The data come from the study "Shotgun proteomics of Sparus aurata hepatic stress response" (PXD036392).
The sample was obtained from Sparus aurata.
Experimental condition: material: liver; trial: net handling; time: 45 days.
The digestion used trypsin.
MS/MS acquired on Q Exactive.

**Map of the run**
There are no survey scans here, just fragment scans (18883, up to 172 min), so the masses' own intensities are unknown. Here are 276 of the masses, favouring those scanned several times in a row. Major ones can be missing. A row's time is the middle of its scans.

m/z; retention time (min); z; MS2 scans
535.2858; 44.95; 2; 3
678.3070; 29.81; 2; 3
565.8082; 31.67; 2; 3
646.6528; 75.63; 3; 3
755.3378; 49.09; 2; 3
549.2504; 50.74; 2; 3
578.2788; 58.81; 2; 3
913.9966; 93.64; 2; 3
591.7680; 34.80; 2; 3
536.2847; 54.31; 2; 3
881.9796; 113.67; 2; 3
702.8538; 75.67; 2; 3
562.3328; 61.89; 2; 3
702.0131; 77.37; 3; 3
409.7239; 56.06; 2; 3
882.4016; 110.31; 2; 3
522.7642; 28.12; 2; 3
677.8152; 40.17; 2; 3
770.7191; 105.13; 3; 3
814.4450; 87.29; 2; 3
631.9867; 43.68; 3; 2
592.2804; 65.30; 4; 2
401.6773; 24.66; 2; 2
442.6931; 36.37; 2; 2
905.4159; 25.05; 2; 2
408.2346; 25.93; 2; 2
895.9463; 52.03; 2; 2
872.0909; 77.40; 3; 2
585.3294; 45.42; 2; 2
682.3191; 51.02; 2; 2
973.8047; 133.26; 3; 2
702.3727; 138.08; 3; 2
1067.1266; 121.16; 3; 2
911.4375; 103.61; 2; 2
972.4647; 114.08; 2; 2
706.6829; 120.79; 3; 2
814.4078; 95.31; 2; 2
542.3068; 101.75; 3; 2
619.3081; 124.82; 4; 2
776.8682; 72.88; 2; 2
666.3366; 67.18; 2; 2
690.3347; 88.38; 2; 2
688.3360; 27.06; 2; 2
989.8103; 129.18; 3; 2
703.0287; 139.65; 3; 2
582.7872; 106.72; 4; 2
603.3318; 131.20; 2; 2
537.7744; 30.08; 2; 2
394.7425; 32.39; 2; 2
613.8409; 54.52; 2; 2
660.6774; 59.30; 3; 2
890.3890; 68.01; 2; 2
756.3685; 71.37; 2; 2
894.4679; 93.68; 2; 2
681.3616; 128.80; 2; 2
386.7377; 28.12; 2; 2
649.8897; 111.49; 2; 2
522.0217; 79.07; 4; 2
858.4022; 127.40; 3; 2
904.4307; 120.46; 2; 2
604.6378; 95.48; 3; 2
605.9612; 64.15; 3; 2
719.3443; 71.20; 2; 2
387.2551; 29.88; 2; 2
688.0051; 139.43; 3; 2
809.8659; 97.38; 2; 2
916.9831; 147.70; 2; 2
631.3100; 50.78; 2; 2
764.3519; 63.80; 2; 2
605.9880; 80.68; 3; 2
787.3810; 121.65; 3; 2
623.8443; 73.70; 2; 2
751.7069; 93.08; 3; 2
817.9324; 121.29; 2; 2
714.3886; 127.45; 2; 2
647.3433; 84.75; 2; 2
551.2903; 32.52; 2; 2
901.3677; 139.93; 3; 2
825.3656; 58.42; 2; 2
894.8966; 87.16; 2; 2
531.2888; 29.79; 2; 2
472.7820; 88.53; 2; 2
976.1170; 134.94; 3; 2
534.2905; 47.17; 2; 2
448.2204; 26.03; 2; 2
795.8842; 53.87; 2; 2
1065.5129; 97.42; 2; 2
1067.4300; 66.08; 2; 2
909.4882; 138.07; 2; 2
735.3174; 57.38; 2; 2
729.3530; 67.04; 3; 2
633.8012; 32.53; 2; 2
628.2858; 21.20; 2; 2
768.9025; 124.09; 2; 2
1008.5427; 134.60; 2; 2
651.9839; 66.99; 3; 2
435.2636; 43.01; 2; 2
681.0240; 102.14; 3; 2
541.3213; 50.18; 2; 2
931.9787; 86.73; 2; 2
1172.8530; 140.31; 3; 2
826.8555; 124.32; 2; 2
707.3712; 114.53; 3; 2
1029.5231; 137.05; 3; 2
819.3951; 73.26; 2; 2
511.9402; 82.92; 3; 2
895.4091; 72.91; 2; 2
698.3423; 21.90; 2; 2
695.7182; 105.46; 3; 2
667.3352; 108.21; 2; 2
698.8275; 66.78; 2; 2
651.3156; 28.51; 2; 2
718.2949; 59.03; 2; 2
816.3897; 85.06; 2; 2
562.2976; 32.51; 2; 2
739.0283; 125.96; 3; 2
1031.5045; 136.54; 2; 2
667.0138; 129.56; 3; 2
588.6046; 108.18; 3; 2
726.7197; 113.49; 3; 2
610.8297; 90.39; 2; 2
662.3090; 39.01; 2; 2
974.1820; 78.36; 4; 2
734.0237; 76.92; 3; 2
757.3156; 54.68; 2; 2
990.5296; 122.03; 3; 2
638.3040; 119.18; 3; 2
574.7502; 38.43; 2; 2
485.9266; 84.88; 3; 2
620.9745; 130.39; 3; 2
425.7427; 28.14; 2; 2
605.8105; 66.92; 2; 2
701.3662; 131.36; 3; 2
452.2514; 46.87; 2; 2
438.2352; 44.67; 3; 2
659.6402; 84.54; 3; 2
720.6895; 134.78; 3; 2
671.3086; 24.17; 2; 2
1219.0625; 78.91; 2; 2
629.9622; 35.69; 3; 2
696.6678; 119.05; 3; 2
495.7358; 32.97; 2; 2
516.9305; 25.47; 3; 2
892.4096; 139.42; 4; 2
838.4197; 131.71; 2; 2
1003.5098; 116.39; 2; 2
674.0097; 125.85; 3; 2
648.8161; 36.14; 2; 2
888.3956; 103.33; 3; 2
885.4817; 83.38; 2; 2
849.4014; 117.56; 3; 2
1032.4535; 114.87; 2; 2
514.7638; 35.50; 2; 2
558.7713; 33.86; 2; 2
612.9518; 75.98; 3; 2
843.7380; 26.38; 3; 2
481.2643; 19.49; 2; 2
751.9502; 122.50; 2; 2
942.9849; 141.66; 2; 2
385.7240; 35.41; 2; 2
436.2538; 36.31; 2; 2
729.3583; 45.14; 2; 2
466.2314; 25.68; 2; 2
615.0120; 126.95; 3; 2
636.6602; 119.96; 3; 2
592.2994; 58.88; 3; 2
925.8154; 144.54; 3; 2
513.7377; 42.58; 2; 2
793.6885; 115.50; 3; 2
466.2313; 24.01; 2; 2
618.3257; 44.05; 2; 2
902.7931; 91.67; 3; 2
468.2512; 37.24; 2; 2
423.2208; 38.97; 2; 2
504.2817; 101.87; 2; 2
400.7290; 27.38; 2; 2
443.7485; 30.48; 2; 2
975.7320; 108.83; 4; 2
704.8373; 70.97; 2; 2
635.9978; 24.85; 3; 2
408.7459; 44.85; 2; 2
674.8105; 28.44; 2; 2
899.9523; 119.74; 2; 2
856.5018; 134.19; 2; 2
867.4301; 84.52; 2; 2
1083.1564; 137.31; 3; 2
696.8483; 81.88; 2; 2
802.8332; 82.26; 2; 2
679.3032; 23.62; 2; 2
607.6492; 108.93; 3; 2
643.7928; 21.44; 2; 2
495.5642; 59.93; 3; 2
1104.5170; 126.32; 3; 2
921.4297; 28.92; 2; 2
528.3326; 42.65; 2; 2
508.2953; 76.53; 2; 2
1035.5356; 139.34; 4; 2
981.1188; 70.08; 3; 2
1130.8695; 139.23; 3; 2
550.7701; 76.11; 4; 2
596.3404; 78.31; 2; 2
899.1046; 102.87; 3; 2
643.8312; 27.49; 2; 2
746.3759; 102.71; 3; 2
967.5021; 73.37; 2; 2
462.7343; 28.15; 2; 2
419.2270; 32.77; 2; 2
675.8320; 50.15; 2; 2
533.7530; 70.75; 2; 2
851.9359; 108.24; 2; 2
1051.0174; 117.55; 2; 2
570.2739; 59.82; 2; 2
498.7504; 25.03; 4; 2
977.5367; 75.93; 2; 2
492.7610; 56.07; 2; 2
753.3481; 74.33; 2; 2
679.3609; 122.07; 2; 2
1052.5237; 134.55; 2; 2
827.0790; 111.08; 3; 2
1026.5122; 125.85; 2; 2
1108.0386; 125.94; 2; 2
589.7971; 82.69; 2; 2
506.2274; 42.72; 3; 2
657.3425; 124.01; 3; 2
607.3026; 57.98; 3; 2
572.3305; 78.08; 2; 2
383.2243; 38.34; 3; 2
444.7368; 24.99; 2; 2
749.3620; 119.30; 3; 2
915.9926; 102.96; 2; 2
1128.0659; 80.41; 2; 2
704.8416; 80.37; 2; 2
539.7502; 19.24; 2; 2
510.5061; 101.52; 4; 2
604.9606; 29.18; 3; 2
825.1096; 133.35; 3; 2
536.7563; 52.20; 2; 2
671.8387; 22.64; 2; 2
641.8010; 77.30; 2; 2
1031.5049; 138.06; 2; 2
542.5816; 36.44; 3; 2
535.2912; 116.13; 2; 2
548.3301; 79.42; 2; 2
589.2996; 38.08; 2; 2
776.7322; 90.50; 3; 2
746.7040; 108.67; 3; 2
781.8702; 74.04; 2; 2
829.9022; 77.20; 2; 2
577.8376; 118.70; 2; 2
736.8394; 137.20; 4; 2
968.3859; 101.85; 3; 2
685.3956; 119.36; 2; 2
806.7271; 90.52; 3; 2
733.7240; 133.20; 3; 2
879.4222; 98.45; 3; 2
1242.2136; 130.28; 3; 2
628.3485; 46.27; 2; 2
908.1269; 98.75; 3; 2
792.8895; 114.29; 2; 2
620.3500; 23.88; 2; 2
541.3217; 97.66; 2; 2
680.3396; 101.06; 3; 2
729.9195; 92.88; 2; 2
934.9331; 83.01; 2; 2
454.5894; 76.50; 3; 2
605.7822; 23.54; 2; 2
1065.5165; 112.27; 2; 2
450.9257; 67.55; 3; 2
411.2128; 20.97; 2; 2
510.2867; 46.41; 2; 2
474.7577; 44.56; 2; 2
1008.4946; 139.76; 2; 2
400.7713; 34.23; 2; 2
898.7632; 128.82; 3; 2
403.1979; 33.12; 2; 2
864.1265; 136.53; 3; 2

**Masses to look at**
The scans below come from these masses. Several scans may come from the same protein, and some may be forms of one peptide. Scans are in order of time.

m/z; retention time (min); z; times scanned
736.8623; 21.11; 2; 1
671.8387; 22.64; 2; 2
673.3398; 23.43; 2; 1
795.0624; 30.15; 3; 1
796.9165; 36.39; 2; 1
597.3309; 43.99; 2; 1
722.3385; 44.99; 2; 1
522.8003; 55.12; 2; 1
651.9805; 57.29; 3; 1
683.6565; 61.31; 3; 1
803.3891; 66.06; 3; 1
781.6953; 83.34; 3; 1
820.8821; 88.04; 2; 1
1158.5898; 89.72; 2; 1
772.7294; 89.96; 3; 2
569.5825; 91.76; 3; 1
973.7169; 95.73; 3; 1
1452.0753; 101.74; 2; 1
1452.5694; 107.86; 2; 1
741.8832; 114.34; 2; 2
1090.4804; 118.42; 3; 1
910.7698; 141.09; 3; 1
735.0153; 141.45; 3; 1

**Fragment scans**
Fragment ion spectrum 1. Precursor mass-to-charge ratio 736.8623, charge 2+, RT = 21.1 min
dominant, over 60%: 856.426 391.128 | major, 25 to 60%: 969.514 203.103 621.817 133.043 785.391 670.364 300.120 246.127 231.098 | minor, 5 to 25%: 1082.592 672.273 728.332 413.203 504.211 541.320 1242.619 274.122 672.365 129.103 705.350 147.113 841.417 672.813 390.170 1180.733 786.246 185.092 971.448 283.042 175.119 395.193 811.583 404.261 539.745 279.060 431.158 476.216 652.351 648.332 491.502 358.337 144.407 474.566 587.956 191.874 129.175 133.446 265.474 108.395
Annotation: {"y1": 147.113, "y3": 404.261, "y4": 541.320, "y5": 670.364, "y6": 785.391, "y7": 856.426, "y8": 969.514, "y9": 1082.592, "y10": 1242.619, "y10^2": 621.817, "b2": 231.098, "b3": 391.128, "b4": 504.211, "y1-H2O": 129.103, "y5-H2O": 652.351, "a2": 203.103, "a4": 476.216, "int C[+57.0215]L-CO": 246.127, "int C[+57.0215]L": 274.122, "imm C(cam)": 133.043}
Peptide: TEC[+57.0215]LLADEHTRK
Confidence: secure
Lower-ranked matches: n/a
Source protein: Ribosome binding protein 1a (RRBP1, A0A671YV38)

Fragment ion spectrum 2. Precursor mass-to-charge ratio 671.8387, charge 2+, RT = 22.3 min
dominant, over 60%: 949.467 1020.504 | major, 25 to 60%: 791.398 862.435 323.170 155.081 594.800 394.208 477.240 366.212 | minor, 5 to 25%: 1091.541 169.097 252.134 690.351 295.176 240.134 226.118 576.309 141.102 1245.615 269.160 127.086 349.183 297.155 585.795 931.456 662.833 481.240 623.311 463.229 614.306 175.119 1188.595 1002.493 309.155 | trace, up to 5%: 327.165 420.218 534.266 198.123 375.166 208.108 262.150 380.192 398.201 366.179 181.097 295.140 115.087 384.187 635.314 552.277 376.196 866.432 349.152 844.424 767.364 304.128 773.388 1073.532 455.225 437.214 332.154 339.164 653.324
Annotation: {"y1": 175.119, "y2": 262.150, "y3": 349.183, "y4": 477.240, "y7": 773.388, "b9": 866.432, "y3-NH3": 332.154, "b5-H2O": 455.225, "b6-H2O": 552.277, "b7-H2O": 623.311, "precursor-H2O^2": 662.833}
Peptide: QVASSPAQPQSSR
Confidence: favoured
Lower-ranked matches: n/a
Source protein: FERM domain containing 4B (FRMD4B, A0A671XBA8), if the peptide is right

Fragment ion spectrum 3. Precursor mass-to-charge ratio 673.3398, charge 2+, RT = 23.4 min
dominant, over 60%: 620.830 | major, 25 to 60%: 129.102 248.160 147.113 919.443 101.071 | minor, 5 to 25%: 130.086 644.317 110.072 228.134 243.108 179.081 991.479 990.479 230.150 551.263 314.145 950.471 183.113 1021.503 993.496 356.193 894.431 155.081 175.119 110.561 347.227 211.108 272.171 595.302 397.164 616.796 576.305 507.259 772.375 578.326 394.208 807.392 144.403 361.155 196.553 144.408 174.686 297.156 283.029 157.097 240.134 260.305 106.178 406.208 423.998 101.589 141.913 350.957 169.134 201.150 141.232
Annotation: {"y1": 147.113, "y2": 248.160, "y3": 347.227, "y4": 507.259, "y5": 644.317, "y6": 772.375, "y7": 919.443, "y8": 990.479, "y10^2": 616.796, "b2": 228.134, "b3": 356.193, "y1-H2O": 129.102, "y1-NH3": 130.086, "y2-H2O": 230.150, "y5-NH3^2": 314.145, "y9-NH3^2": 551.263, "b2-NH3": 211.108, "int C[+57.0215]VT": 361.155, "int HC[+57.0215]V": 397.164, "imm Q": 101.071, "imm H": 110.072, "y8 isotope": 991.479}
Peptide: LNQAFQHC[+57.0215]VTK
Confidence: secure
Lower-ranked matches: n/a
Source protein: Indoleamine 2,3-dioxygenase 1 (ido1, A0A671VJC2)

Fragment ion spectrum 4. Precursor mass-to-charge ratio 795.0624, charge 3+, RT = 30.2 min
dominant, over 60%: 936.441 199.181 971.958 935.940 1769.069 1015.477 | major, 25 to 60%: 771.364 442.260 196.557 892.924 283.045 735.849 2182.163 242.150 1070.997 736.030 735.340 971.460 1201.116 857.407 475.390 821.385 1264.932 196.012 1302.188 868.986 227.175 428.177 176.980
Annotation: {"y16^2": 735.340, "y18^2": 821.385, "y21^2": 935.940, "y22^2": 971.460, "b2": 227.175, "b4": 442.260, "a2": 199.181, "y21^2 isotope": 936.441, "y22^2 isotope": 971.958}
Peptide: LLQSASAATAATASSSRN[+0.9840]SSGAASSK
Confidence: uncertain
Lower-ranked matches: n/a
Source protein: Lamin A (LMNA, A0A671W445), if the peptide is right

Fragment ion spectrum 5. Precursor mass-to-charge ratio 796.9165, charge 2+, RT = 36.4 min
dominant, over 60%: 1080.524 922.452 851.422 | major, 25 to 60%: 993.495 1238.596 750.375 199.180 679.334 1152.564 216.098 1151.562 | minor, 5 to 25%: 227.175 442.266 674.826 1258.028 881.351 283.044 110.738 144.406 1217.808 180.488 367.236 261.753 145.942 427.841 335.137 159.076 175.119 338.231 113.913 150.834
Annotation: {"y1": 175.119, "y7": 679.334, "y8": 750.375, "y9": 851.422, "y10": 922.452, "y11": 993.495, "y12": 1080.524, "y13": 1151.562, "y14": 1238.596, "b2": 227.175, "b4": 442.266, "y15-H2O^2": 674.826, "a2": 199.180, "int SA": 159.076, "int QS": 216.098, "y13 isotope": 1152.564}
Peptide: LLQSASAATAATASSSR
Confidence: secure
Lower-ranked matches: n/a
Source protein: Lamin A (LMNA, A0A671W445)

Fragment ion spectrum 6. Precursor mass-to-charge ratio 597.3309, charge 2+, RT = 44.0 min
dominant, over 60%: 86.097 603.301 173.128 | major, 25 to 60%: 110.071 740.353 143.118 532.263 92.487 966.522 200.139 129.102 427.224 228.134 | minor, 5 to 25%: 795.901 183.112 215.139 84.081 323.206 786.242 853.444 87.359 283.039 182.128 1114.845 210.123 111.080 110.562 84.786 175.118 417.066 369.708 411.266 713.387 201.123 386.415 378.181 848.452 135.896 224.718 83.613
Annotation: {"y1": 175.118, "y4": 532.263, "y5": 603.301, "y6": 740.353, "y7": 853.444, "y7^2": 427.224, "y8": 966.522, "b2": 228.134, "b2-H2O": 210.123, "b3-H2O": 323.206, "a2": 200.139, "imm L/I": 86.097, "imm H": 110.071}
Peptide: QVIIHAGWNR
Confidence: secure
Lower-ranked matches: n/a
Source protein: pancreatic elastase (CELA1, A0A671UE78)

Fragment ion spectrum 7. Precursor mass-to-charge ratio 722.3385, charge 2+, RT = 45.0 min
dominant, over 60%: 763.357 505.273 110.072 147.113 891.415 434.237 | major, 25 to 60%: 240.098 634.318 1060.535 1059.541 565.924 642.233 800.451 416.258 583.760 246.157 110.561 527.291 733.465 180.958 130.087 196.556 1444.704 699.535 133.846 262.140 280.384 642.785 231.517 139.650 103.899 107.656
Annotation: {"y2": 246.157, "y4": 434.237, "y5": 505.273, "y6": 634.318, "y7": 763.357, "y8": 891.415}
Peptide: [-17.0265]-QLAEQQEEASTAR
Confidence: secure
Lower-ranked matches: n/a
Source protein: Ribosome binding protein 1a (RRBP1, A0A671YV38)

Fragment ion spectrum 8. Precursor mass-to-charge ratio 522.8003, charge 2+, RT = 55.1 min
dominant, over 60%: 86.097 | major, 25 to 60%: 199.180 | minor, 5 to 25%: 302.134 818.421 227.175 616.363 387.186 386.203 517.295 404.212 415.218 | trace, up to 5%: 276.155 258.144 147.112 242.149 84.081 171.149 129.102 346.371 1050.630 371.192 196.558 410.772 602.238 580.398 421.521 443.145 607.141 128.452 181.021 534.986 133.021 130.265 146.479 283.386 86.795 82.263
Annotation: {"y1": 147.112, "y2": 276.155, "y3": 404.212, "y4": 517.295, "y5": 616.363, "y7": 818.421, "b2": 227.175, "y1-H2O": 129.102, "y2-H2O": 258.144, "y3-H2O": 386.203, "y3-NH3": 387.186, "a2": 199.180, "int IQ": 242.149, "int SDV": 302.134, "int IQE": 371.192, "int ISDV": 415.218, "imm K-NH3": 84.081, "imm L/I": 86.097}
Peptide: LISDVIQEK
Confidence: secure
Lower-ranked matches: n/a
Source protein: Glycerol-3-phosphate dehydrogenase [NAD(+)] (GPD1, A0A671W6R1)

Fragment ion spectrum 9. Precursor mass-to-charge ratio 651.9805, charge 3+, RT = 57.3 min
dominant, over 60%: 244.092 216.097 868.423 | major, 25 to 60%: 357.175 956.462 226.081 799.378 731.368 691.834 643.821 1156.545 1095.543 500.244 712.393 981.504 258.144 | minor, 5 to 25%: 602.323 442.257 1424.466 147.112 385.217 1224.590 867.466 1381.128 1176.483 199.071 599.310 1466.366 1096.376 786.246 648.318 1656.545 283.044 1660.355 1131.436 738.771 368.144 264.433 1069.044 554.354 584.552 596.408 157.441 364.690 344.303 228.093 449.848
Annotation: {"y5": 602.323, "y6": 731.368, "y7": 868.423, "y8": 981.504, "y9": 1095.543, "y10": 1224.590, "y11^2": 648.318, "y12^2": 691.834, "y14^2": 799.378, "b2": 244.092, "b3": 357.175, "b2-H2O": 226.081, "a2": 216.097}
Peptide: NELSQSAENLHEEVAQR
Confidence: secure
Lower-ranked matches: n/a
Source protein: Ribosome binding protein 1a (RRBP1, A0A671YV38)

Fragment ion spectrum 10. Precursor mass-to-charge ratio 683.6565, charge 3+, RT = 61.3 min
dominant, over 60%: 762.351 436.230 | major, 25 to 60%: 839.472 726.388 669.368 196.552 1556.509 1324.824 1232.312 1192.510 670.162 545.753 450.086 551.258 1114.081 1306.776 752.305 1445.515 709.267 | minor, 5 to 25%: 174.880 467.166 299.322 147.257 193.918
Annotation: {"y4": 436.230, "y5": 551.258, "y7": 762.351, "b6": 669.368, "b7": 726.388, "b8": 839.472}
Peptide: IRGDNLGLSSC[+57.0215]NPNDGFGR
Confidence: probable
Lower-ranked matches: n/a
Source protein: Fibrinogen gamma chain (FGG, A0A671YIN0)

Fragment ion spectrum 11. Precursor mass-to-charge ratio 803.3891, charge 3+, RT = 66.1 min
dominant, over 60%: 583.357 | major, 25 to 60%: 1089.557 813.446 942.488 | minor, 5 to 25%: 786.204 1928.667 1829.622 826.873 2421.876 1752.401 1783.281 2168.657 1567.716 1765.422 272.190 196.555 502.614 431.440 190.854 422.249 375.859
Annotation: {"y5": 583.357, "y7": 813.446, "y8": 942.488, "y9": 1089.557}
Peptide: ITHSSGGKYEC[+57.0215]VFETEPPLTR
Confidence: uncertain
Lower-ranked matches: n/a
Source protein: Basigin (BSG, A0A671UCS6), if the peptide is right

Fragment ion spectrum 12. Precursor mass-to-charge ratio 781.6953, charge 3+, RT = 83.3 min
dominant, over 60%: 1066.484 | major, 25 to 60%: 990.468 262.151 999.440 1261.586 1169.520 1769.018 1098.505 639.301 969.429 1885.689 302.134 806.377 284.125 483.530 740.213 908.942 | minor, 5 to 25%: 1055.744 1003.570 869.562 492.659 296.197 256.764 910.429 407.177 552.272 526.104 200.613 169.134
Annotation: {"y7": 806.377, "y8": 969.429, "y9": 1066.484, "b9": 990.468, "b11^2": 639.301}
Peptide: RLTC[+57.0215]TATGEWTPYDLSC[+57.0215]SPK
Confidence: uncertain
Lower-ranked matches: n/a
Source protein: Beta-2-glycoprotein 1 (APOH, A0A671UAX0), if the peptide is right

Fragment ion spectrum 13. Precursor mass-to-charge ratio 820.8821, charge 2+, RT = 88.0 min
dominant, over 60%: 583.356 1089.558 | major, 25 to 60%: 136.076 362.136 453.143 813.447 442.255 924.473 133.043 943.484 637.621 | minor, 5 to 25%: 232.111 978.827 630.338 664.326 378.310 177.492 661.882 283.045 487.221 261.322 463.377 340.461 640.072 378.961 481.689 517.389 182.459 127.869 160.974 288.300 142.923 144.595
Annotation: {"y5": 583.356, "y7": 813.447, "y9": 1089.558, "b3": 453.143, "y8-H2O": 924.473, "imm C(cam)": 133.043, "imm Y": 136.076}
Peptide: YEC[+57.0215]VFETEPPLTR
Confidence: probable
Lower-ranked matches: n/a
Source protein: Basigin (BSG, A0A671UCS6)

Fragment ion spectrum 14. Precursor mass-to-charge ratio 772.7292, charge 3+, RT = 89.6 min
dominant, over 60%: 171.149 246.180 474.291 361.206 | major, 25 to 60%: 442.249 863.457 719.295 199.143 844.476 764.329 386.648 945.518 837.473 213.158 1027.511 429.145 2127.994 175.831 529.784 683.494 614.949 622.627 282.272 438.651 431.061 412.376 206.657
Annotation: {"y2": 246.180, "y3": 361.206, "y4": 474.291, "y7": 844.476, "y8": 945.518, "b2": 199.143, "b8": 863.457, "a2": 171.149, "int VL": 213.158}
Peptide: VVLGEHDLYSNSGTEQIIDVK
Confidence: probable
Lower-ranked matches: n/a
Source protein: pancreatic elastase (CELA1, A0A671UE78)

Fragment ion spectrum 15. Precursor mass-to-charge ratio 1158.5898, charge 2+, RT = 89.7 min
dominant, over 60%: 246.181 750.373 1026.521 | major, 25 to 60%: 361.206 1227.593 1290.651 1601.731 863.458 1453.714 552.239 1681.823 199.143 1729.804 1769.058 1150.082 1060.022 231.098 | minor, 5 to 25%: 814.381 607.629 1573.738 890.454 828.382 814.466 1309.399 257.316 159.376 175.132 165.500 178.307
Same neutral mass as scan 14, in a different charge state and at about the same time. The peaks in common include scan 14's b2, b8, y2 and y3.
Annotation: {"y2": 246.181, "y3": 361.206, "y12": 1290.651, "y13": 1453.714, "y15": 1681.823, "b2": 199.143, "b7": 750.373, "b8": 863.458, "b9": 1026.521, "b11": 1227.593, "b15": 1601.731, "b16": 1729.804, "a15": 1573.738, "precursor-NH3^2": 1150.082, "int TE": 231.098}
Peptide: VVLGEHDLYSNSGTEQIIDVK
Confidence: secure
Lower-ranked matches: n/a
Source protein: pancreatic elastase (CELA1, A0A671UE78)

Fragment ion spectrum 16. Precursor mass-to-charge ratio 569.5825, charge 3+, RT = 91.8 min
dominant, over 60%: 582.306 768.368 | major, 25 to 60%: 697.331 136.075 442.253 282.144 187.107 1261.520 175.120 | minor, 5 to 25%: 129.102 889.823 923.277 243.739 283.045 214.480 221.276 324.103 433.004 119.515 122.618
Annotation: {"y1": 175.120, "y4": 582.306, "y5": 697.331, "y6": 768.368, "b2": 324.103, "imm Y": 136.075}
Peptide: YC[+57.0215]PTTC[+57.0215]GVADYMLR
Confidence: probable
Lower-ranked matches: n/a
Source protein: Fibrinogen gamma chain (FGG, A0A671YIN0)

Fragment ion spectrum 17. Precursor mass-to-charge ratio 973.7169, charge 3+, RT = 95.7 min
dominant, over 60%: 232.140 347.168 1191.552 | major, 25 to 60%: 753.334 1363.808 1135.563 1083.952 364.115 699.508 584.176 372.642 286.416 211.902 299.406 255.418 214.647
Annotation: {"y2": 232.140, "y3": 347.168, "y6": 753.334, "y11": 1191.552, "b3": 364.115}
Peptide: DTM[+15.9949]VC[+57.0215]GGGGAESGC[+57.0215]NGDSGGPLNC[+57.0215]FVDGR
Confidence: uncertain
Lower-ranked matches: n/a
Source protein: pancreatic elastase (CELA1, A0A671UE78), if the peptide is right

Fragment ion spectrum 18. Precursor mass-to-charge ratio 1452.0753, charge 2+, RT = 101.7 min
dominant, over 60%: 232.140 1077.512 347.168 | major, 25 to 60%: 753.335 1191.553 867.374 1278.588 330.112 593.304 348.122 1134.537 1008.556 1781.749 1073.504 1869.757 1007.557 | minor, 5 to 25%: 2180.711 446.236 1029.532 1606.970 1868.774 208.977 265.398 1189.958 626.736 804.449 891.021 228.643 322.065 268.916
Annotation: {"y2": 232.140, "y3": 347.168, "y4": 446.236, "y5": 593.304, "y6": 753.335, "y7": 867.374, "y9": 1077.512, "y10": 1134.537, "y11": 1191.553, "y12": 1278.588, "y18": 1868.774, "b3": 348.122, "b3-H2O": 330.112}
Peptide: DTMVC[+57.0215]GGGGAESGC[+57.0215]NGDSGGPLNC[+57.0215]FVDGR
Confidence: probable
Lower-ranked matches: n/a
Source protein: pancreatic elastase (CELA1, A0A671UE78)

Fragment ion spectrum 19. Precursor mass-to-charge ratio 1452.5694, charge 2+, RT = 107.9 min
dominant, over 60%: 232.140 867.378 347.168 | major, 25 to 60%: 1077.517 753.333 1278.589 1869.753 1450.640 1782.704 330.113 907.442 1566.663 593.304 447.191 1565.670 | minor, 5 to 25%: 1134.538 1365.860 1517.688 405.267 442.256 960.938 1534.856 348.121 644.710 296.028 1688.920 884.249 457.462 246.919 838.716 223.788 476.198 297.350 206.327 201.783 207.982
Compared with scan 18, the neutral mass is about 0.99 Da heavier. Shared peaks include scan 18's y2, y3, y5, y6, y7, y9, y10 and y12. Moved by the same mass: that scan's y18 to 1869.753.
Annotation: {"y2": 232.140, "y3": 347.168, "y5": 593.304, "y6": 753.333, "y7": 867.378, "y9": 1077.517, "y10": 1134.538, "y12": 1278.589, "y14": 1450.640, "y15": 1565.670, "y17": 1782.704, "y18": 1869.753, "b3": 348.121, "b4": 447.191, "b3-H2O": 330.113, "y15 isotope": 1566.663}
Peptide: DTMVC[+57.0215]GGGGAESGC[+57.0215]N[+0.9840]GDSGGPLNC[+57.0215]FVDGR
Confidence: secure
Lower-ranked matches: n/a
Source protein: pancreatic elastase (CELA1, A0A671UE78)

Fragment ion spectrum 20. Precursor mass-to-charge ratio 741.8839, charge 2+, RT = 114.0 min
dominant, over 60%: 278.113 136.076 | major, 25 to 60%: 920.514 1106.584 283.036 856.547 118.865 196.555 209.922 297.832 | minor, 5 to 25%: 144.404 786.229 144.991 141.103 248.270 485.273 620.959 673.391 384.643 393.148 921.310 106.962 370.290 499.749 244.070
Annotation: {"y8": 920.514, "y10": 1106.584, "b2": 278.113, "imm Y": 136.076}
Peptide: YNVADGYDIALLR
Confidence: probable
Lower-ranked matches: n/a
Source protein: pancreatic elastase (CELA1, A0A671UE78)

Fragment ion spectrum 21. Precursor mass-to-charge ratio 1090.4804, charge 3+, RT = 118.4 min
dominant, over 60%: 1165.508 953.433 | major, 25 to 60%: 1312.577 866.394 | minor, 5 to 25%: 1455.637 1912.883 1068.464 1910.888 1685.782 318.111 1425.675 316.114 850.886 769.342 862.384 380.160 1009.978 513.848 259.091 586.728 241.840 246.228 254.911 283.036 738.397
Annotation: {"y7": 769.342, "y8": 866.394, "y9": 953.433, "y10": 1068.464, "y11": 1165.508, "y12": 1312.577, "y13": 1425.675, "y15": 1685.782, "y17": 1910.888, "b3": 318.111, "int EE": 259.091, "int GEE": 316.114}
Peptide: MGEEEFWANQHPQPYIFPDSPGGTSYER
Confidence: probable
Lower-ranked matches: n/a
Source protein: NADH dehydrogenase [ubiquinone] 1 beta subcomplex subunit 9 (NDUFB9, A0A0F6MX47)

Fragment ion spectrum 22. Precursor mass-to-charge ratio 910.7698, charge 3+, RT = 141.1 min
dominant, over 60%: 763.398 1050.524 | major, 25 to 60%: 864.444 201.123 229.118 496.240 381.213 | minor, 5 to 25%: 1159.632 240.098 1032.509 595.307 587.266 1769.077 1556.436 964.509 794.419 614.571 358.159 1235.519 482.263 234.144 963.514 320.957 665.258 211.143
Annotation: {"y2": 234.144, "y3": 381.213, "y4": 496.240, "y5": 595.307, "y7": 763.398, "y8": 864.444, "y9": 1050.524, "b2": 229.118, "b3": 358.159, "b5": 587.266, "y9-H2O": 1032.509, "a2": 201.123}
Peptide: DLEQTSSSLYSQNNIWTPAVDFSK
Confidence: probable
Lower-ranked matches: n/a
Source protein: Amine oxidase (AOC3, A0A671UNM2)

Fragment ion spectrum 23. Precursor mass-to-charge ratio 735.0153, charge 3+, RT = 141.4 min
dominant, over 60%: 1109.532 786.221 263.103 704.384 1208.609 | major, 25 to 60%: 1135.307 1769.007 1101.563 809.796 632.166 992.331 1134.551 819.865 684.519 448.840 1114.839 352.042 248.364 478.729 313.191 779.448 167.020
Annotation: {"y6": 704.384, "y9": 1109.532, "y10": 1208.609, "b2": 263.103}
Peptide: FDTTVNMWVFEEMVNGRK
Confidence: uncertain
Lower-ranked matches: n/a
Source protein: Glycerol-3-phosphate dehydrogenase [NAD(+)] (GPD1, A0A671W6R1), if the peptide is right

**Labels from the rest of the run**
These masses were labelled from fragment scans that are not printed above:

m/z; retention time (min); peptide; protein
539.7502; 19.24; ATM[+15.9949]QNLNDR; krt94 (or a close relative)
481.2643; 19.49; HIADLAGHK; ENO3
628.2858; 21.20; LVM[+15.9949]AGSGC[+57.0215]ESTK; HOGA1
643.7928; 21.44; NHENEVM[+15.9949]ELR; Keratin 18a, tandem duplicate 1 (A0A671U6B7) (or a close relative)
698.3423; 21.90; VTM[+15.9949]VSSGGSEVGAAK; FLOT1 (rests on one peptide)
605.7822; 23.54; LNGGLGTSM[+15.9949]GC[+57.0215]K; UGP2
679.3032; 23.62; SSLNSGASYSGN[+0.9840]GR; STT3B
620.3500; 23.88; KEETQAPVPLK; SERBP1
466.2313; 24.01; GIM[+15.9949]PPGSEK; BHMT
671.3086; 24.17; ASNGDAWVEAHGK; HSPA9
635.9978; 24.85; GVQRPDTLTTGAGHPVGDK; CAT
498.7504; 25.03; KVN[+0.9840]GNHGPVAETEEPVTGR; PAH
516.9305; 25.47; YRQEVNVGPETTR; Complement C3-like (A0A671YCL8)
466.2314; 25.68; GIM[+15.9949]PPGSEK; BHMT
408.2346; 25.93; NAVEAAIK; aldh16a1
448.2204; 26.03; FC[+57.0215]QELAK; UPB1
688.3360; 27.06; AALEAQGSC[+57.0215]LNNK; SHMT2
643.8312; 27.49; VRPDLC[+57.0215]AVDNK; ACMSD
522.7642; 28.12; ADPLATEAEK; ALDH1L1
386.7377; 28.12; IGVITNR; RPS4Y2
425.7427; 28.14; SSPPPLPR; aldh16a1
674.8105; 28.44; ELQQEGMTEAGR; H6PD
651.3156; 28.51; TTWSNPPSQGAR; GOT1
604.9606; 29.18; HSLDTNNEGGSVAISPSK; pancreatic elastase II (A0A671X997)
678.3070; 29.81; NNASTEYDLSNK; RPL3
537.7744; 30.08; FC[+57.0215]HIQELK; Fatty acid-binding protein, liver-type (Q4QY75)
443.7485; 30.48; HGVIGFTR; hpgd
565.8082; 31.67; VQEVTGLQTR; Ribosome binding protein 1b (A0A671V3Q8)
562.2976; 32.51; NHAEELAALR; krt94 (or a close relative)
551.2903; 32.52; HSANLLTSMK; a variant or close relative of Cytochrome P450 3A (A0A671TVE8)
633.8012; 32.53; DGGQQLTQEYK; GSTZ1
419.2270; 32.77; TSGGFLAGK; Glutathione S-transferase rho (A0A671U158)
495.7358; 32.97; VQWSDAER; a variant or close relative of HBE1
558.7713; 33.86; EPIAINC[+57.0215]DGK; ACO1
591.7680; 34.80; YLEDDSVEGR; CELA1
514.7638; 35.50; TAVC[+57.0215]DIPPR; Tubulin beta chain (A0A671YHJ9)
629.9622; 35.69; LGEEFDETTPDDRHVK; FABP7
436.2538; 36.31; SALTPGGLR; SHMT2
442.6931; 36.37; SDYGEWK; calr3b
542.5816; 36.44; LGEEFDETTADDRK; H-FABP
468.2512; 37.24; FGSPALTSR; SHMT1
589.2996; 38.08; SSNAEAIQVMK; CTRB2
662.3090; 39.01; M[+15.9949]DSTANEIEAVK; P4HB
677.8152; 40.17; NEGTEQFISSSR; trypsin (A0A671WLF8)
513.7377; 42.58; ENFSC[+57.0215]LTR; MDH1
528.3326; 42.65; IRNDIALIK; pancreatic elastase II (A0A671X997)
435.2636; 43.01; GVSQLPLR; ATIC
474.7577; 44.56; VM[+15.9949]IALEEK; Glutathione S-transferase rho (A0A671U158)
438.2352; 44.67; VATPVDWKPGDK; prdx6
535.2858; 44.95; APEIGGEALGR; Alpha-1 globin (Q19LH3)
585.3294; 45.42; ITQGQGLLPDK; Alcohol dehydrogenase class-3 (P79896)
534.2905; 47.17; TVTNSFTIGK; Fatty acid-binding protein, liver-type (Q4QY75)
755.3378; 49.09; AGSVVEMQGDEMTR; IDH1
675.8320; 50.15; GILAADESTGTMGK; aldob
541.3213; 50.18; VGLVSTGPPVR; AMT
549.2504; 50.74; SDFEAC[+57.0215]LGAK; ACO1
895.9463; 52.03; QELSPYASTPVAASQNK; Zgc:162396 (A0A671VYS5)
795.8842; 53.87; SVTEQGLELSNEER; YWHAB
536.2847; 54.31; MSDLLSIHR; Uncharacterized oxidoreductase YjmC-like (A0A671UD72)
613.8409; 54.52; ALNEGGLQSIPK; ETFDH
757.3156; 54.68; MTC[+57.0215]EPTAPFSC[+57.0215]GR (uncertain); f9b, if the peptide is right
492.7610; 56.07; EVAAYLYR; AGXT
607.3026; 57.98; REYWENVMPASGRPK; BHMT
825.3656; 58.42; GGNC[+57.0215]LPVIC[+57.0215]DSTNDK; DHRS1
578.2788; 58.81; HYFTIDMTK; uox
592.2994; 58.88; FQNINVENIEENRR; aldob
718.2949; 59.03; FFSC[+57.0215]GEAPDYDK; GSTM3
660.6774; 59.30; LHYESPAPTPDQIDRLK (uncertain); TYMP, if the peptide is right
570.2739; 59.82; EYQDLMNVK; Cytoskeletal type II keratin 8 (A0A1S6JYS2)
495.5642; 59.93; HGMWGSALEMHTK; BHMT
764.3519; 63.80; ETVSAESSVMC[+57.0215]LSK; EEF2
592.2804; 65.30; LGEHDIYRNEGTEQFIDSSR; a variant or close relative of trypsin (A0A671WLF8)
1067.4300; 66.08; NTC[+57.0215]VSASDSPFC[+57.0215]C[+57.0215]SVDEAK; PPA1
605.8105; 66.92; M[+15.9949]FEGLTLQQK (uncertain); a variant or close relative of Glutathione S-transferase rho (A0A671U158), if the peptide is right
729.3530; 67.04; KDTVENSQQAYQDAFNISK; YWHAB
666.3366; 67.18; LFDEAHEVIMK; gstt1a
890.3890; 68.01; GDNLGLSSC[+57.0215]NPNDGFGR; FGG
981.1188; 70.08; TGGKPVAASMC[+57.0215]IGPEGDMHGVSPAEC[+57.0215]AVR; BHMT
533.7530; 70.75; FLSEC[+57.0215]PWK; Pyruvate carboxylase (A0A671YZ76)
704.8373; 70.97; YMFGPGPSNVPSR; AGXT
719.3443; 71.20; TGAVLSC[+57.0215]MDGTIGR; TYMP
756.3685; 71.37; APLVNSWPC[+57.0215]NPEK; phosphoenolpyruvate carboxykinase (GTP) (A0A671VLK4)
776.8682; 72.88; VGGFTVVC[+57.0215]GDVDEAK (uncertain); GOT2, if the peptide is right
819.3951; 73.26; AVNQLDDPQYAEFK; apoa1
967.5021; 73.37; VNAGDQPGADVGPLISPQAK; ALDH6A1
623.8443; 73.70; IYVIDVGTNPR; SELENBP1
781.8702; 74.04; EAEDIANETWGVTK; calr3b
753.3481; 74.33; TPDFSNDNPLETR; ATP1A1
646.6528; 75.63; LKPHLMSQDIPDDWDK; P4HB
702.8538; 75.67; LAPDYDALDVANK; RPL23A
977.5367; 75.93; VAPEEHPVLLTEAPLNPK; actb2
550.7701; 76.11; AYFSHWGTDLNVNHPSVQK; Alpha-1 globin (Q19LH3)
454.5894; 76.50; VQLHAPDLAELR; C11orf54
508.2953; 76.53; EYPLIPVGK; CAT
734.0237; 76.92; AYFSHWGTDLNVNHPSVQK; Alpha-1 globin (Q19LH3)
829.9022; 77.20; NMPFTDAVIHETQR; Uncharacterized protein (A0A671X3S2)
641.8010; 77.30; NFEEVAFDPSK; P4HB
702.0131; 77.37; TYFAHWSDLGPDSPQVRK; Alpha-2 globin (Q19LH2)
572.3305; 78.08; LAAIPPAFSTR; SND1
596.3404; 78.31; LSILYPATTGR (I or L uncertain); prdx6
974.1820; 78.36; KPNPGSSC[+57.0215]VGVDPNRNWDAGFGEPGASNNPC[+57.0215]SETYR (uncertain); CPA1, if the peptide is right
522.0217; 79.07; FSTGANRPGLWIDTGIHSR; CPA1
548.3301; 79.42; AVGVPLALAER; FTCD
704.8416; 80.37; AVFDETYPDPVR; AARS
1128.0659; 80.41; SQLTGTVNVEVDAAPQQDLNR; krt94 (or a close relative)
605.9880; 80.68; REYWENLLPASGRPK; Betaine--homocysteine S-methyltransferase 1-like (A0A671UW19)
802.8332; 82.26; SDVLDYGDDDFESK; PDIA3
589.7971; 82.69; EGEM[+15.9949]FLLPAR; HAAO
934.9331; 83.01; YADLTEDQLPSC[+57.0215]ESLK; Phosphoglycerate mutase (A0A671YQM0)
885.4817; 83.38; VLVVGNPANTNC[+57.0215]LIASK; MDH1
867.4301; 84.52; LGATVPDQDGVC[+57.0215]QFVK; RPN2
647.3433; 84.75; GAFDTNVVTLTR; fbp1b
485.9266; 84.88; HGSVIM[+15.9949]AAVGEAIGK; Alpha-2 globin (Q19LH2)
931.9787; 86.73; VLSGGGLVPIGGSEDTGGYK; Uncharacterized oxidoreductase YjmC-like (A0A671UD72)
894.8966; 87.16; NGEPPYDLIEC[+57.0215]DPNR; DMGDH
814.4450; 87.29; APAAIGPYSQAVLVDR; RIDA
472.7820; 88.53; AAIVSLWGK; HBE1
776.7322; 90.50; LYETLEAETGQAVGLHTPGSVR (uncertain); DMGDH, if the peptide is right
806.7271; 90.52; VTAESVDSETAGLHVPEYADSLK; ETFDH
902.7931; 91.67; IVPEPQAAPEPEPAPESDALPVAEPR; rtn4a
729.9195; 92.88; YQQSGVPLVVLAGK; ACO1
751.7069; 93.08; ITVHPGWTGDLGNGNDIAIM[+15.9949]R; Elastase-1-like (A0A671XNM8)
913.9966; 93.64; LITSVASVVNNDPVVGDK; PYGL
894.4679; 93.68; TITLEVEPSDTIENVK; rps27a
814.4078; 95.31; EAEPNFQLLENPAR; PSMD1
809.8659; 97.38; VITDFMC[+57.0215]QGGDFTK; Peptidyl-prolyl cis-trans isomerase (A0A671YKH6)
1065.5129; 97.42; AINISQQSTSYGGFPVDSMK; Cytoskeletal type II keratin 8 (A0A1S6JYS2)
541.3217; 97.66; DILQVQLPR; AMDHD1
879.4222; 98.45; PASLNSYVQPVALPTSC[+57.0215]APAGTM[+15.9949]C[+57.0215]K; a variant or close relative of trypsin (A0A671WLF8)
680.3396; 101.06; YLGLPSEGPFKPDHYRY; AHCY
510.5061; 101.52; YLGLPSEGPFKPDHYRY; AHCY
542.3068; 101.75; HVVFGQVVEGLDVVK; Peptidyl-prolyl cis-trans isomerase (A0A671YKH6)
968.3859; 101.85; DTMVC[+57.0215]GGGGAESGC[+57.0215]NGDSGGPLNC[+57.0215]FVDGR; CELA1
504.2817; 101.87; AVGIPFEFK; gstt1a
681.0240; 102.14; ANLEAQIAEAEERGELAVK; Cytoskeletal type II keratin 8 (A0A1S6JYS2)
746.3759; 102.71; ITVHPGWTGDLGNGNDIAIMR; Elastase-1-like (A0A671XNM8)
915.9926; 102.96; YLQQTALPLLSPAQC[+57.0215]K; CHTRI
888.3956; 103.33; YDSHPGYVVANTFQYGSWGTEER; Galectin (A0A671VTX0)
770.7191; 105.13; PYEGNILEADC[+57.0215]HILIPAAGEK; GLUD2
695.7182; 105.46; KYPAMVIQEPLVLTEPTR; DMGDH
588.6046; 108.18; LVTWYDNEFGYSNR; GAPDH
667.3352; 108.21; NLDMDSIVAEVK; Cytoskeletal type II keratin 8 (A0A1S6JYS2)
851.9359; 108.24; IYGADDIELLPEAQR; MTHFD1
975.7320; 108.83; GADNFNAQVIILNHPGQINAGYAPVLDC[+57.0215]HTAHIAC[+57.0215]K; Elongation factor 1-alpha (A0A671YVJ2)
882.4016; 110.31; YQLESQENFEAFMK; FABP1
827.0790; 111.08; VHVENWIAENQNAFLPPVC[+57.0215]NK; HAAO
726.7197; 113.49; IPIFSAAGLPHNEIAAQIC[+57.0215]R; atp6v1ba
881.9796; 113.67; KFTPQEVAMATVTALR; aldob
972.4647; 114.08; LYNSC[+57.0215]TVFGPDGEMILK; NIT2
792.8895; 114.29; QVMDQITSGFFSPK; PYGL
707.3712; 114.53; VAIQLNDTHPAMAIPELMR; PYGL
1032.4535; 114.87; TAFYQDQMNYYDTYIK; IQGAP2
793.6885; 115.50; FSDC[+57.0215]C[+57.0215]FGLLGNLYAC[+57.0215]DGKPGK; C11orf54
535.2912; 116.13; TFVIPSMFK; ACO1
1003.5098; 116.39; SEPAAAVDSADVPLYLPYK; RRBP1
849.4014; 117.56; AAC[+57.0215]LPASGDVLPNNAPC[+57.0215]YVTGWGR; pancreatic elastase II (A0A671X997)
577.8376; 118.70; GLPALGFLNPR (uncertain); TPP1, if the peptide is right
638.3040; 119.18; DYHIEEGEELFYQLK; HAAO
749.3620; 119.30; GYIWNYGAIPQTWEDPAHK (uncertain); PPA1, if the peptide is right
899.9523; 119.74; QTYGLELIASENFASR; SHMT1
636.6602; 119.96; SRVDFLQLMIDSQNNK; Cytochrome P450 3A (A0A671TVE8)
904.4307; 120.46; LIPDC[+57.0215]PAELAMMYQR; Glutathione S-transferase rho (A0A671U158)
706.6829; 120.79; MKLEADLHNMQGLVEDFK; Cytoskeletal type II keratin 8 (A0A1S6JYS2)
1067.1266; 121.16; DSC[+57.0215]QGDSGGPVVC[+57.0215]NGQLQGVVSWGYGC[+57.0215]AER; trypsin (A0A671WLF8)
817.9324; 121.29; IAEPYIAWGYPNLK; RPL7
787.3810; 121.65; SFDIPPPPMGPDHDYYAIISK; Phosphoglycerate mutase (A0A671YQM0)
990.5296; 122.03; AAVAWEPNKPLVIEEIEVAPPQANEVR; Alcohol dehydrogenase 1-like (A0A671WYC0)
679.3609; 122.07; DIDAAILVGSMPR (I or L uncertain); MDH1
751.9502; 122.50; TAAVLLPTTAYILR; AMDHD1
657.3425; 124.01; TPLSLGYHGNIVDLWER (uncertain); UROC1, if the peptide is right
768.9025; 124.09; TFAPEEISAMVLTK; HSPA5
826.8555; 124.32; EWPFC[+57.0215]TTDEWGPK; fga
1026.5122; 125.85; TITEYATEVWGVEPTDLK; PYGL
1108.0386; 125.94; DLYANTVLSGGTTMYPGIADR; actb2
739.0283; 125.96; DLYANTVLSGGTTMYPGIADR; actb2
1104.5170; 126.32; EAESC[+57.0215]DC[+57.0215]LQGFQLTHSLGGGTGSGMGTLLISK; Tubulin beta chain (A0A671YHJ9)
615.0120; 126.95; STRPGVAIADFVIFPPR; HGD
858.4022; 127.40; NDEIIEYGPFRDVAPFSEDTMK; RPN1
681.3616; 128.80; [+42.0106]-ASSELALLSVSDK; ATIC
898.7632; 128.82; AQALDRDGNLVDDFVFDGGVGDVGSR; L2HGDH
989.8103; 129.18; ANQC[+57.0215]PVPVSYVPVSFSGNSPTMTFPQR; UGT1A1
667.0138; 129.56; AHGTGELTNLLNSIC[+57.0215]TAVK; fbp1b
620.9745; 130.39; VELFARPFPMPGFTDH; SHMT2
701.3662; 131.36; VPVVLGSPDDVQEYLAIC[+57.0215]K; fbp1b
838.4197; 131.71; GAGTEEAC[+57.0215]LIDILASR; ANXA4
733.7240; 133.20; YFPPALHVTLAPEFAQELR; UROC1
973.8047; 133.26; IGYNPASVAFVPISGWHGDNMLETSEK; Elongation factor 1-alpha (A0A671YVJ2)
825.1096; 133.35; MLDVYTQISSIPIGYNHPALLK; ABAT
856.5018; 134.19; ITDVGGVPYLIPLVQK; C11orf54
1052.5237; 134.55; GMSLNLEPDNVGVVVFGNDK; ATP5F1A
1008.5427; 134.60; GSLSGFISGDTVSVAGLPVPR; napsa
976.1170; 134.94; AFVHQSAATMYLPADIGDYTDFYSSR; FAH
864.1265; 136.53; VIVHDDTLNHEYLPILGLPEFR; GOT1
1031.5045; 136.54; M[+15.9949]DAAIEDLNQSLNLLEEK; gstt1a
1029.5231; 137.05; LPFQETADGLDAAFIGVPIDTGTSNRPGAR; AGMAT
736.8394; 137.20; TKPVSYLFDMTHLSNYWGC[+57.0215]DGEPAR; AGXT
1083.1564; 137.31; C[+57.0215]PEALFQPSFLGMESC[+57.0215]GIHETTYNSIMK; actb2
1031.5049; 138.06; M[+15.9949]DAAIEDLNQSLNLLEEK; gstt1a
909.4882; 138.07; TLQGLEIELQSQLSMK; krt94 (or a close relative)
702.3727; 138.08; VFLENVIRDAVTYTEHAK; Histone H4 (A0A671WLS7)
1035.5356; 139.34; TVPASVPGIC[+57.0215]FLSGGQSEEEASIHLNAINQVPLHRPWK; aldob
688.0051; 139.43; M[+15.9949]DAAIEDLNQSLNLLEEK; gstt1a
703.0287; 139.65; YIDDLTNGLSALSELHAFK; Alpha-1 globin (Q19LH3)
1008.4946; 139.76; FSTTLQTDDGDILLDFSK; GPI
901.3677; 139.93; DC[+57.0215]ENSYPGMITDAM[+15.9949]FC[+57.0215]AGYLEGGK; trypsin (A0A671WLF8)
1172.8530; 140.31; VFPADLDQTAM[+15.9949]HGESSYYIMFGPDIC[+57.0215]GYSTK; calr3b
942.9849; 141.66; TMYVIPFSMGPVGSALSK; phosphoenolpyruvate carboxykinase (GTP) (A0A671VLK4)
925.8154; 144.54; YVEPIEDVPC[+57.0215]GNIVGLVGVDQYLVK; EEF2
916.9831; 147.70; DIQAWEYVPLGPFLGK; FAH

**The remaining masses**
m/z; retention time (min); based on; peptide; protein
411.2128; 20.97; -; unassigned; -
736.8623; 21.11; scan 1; TEC[+57.0215]LLADEHTRK; RRBP1
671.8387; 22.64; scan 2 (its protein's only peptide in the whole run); QVASSPAQPQSSR (uncertain); FRMD4B, if the peptide is right (rests on one peptide)
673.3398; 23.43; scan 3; LNQAFQHC[+57.0215]VTK; ido1
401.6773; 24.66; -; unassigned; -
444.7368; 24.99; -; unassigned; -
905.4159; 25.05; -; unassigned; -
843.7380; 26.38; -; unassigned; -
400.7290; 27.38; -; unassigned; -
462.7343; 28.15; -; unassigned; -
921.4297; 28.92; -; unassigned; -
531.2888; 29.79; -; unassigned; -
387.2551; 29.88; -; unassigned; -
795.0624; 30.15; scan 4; LLQSASAATAATASSSRN[+0.9840]SSGAASSK (only a guess); LMNA, if the peptide is right
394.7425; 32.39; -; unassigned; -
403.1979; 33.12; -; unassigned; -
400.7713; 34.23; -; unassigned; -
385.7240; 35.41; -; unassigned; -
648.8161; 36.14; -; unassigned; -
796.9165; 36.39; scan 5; LLQSASAATAATASSSR; LMNA
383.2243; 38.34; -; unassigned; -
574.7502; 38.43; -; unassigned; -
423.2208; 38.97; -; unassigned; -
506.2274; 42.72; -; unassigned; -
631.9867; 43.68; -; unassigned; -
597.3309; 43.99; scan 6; QVIIHAGWNR; CELA1
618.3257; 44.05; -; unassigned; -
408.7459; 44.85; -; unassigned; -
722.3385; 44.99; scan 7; [-17.0265]-QLAEQQEEASTAR; RRBP1
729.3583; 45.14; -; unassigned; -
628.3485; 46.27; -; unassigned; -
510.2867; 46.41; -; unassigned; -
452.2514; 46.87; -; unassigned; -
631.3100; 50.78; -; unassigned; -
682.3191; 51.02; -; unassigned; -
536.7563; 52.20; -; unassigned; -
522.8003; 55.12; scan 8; LISDVIQEK; GPD1
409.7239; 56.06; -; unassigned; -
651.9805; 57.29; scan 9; NELSQSAENLHEEVAQR; RRBP1
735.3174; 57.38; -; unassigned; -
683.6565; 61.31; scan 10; IRGDNLGLSSC[+57.0215]NPNDGFGR; FGG
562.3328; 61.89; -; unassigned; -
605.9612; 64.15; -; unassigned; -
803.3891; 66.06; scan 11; ITHSSGGKYEC[+57.0215]VFETEPPLTR (uncertain); BSG, if the peptide is right
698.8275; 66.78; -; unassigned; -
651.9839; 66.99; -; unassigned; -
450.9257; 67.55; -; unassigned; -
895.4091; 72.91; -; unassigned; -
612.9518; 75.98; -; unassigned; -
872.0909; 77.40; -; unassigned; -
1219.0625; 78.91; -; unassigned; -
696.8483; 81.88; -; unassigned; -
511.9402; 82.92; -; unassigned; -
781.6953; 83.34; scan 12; RLTC[+57.0215]TATGEWTPYDLSC[+57.0215]SPK (uncertain); APOH, if the peptide is right
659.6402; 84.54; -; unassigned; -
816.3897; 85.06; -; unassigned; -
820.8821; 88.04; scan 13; YEC[+57.0215]VFETEPPLTR; BSG
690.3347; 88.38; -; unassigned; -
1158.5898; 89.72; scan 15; VVLGEHDLYSNSGTEQIIDVK; CELA1
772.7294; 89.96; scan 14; VVLGEHDLYSNSGTEQIIDVK; CELA1
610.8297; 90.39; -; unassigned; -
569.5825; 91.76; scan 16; YC[+57.0215]PTTC[+57.0215]GVADYMLR; FGG
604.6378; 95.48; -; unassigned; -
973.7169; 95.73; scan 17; DTM[+15.9949]VC[+57.0215]GGGGAESGC[+57.0215]NGDSGGPLNC[+57.0215]FVDGR (uncertain); CELA1, if the peptide is right
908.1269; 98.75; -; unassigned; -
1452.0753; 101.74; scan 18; DTMVC[+57.0215]GGGGAESGC[+57.0215]NGDSGGPLNC[+57.0215]FVDGR; CELA1
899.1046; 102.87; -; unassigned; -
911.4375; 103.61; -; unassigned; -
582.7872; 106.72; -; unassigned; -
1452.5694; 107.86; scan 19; DTMVC[+57.0215]GGGGAESGC[+57.0215]N[+0.9840]GDSGGPLNC[+57.0215]FVDGR; CELA1
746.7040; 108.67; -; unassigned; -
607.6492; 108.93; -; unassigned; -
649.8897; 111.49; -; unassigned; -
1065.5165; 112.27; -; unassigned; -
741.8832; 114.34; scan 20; YNVADGYDIALLR; CELA1
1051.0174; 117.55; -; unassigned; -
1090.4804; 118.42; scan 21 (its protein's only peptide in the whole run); MGEEEFWANQHPQPYIFPDSPGGTSYER; NDUFB9 (rests on one peptide)
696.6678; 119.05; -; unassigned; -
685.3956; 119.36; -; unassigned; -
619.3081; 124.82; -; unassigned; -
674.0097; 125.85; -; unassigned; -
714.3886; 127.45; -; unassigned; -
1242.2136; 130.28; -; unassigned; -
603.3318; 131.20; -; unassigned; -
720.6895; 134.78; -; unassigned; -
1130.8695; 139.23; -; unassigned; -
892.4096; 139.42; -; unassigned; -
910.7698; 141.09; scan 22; DLEQTSSSLYSQNNIWTPAVDFSK; AOC3
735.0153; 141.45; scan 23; FDTTVNMWVFEEMVNGRK (uncertain); GPD1, if the peptide is right

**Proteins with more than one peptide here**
- Scans 1, 7 and 9: 3 peptides of Ribosome binding protein 1a (RRBP1, A0A671YV38). These scans cover residues 373-385, 507-518 and 974-990 of its 1092 residues.
- Scans 6, 14, 15, 18, 19 and 20: 4 peptides of pancreatic elastase (CELA1, A0A671UE78). These scans cover residues 86-129 and 201-229 of its 268 residues. Scan 17 may belong here too.
- Scans 10 and 16: 2 peptides of Fibrinogen gamma chain (FGG, A0A671YIN0). These scans cover residues 23-55 of its 433 residues.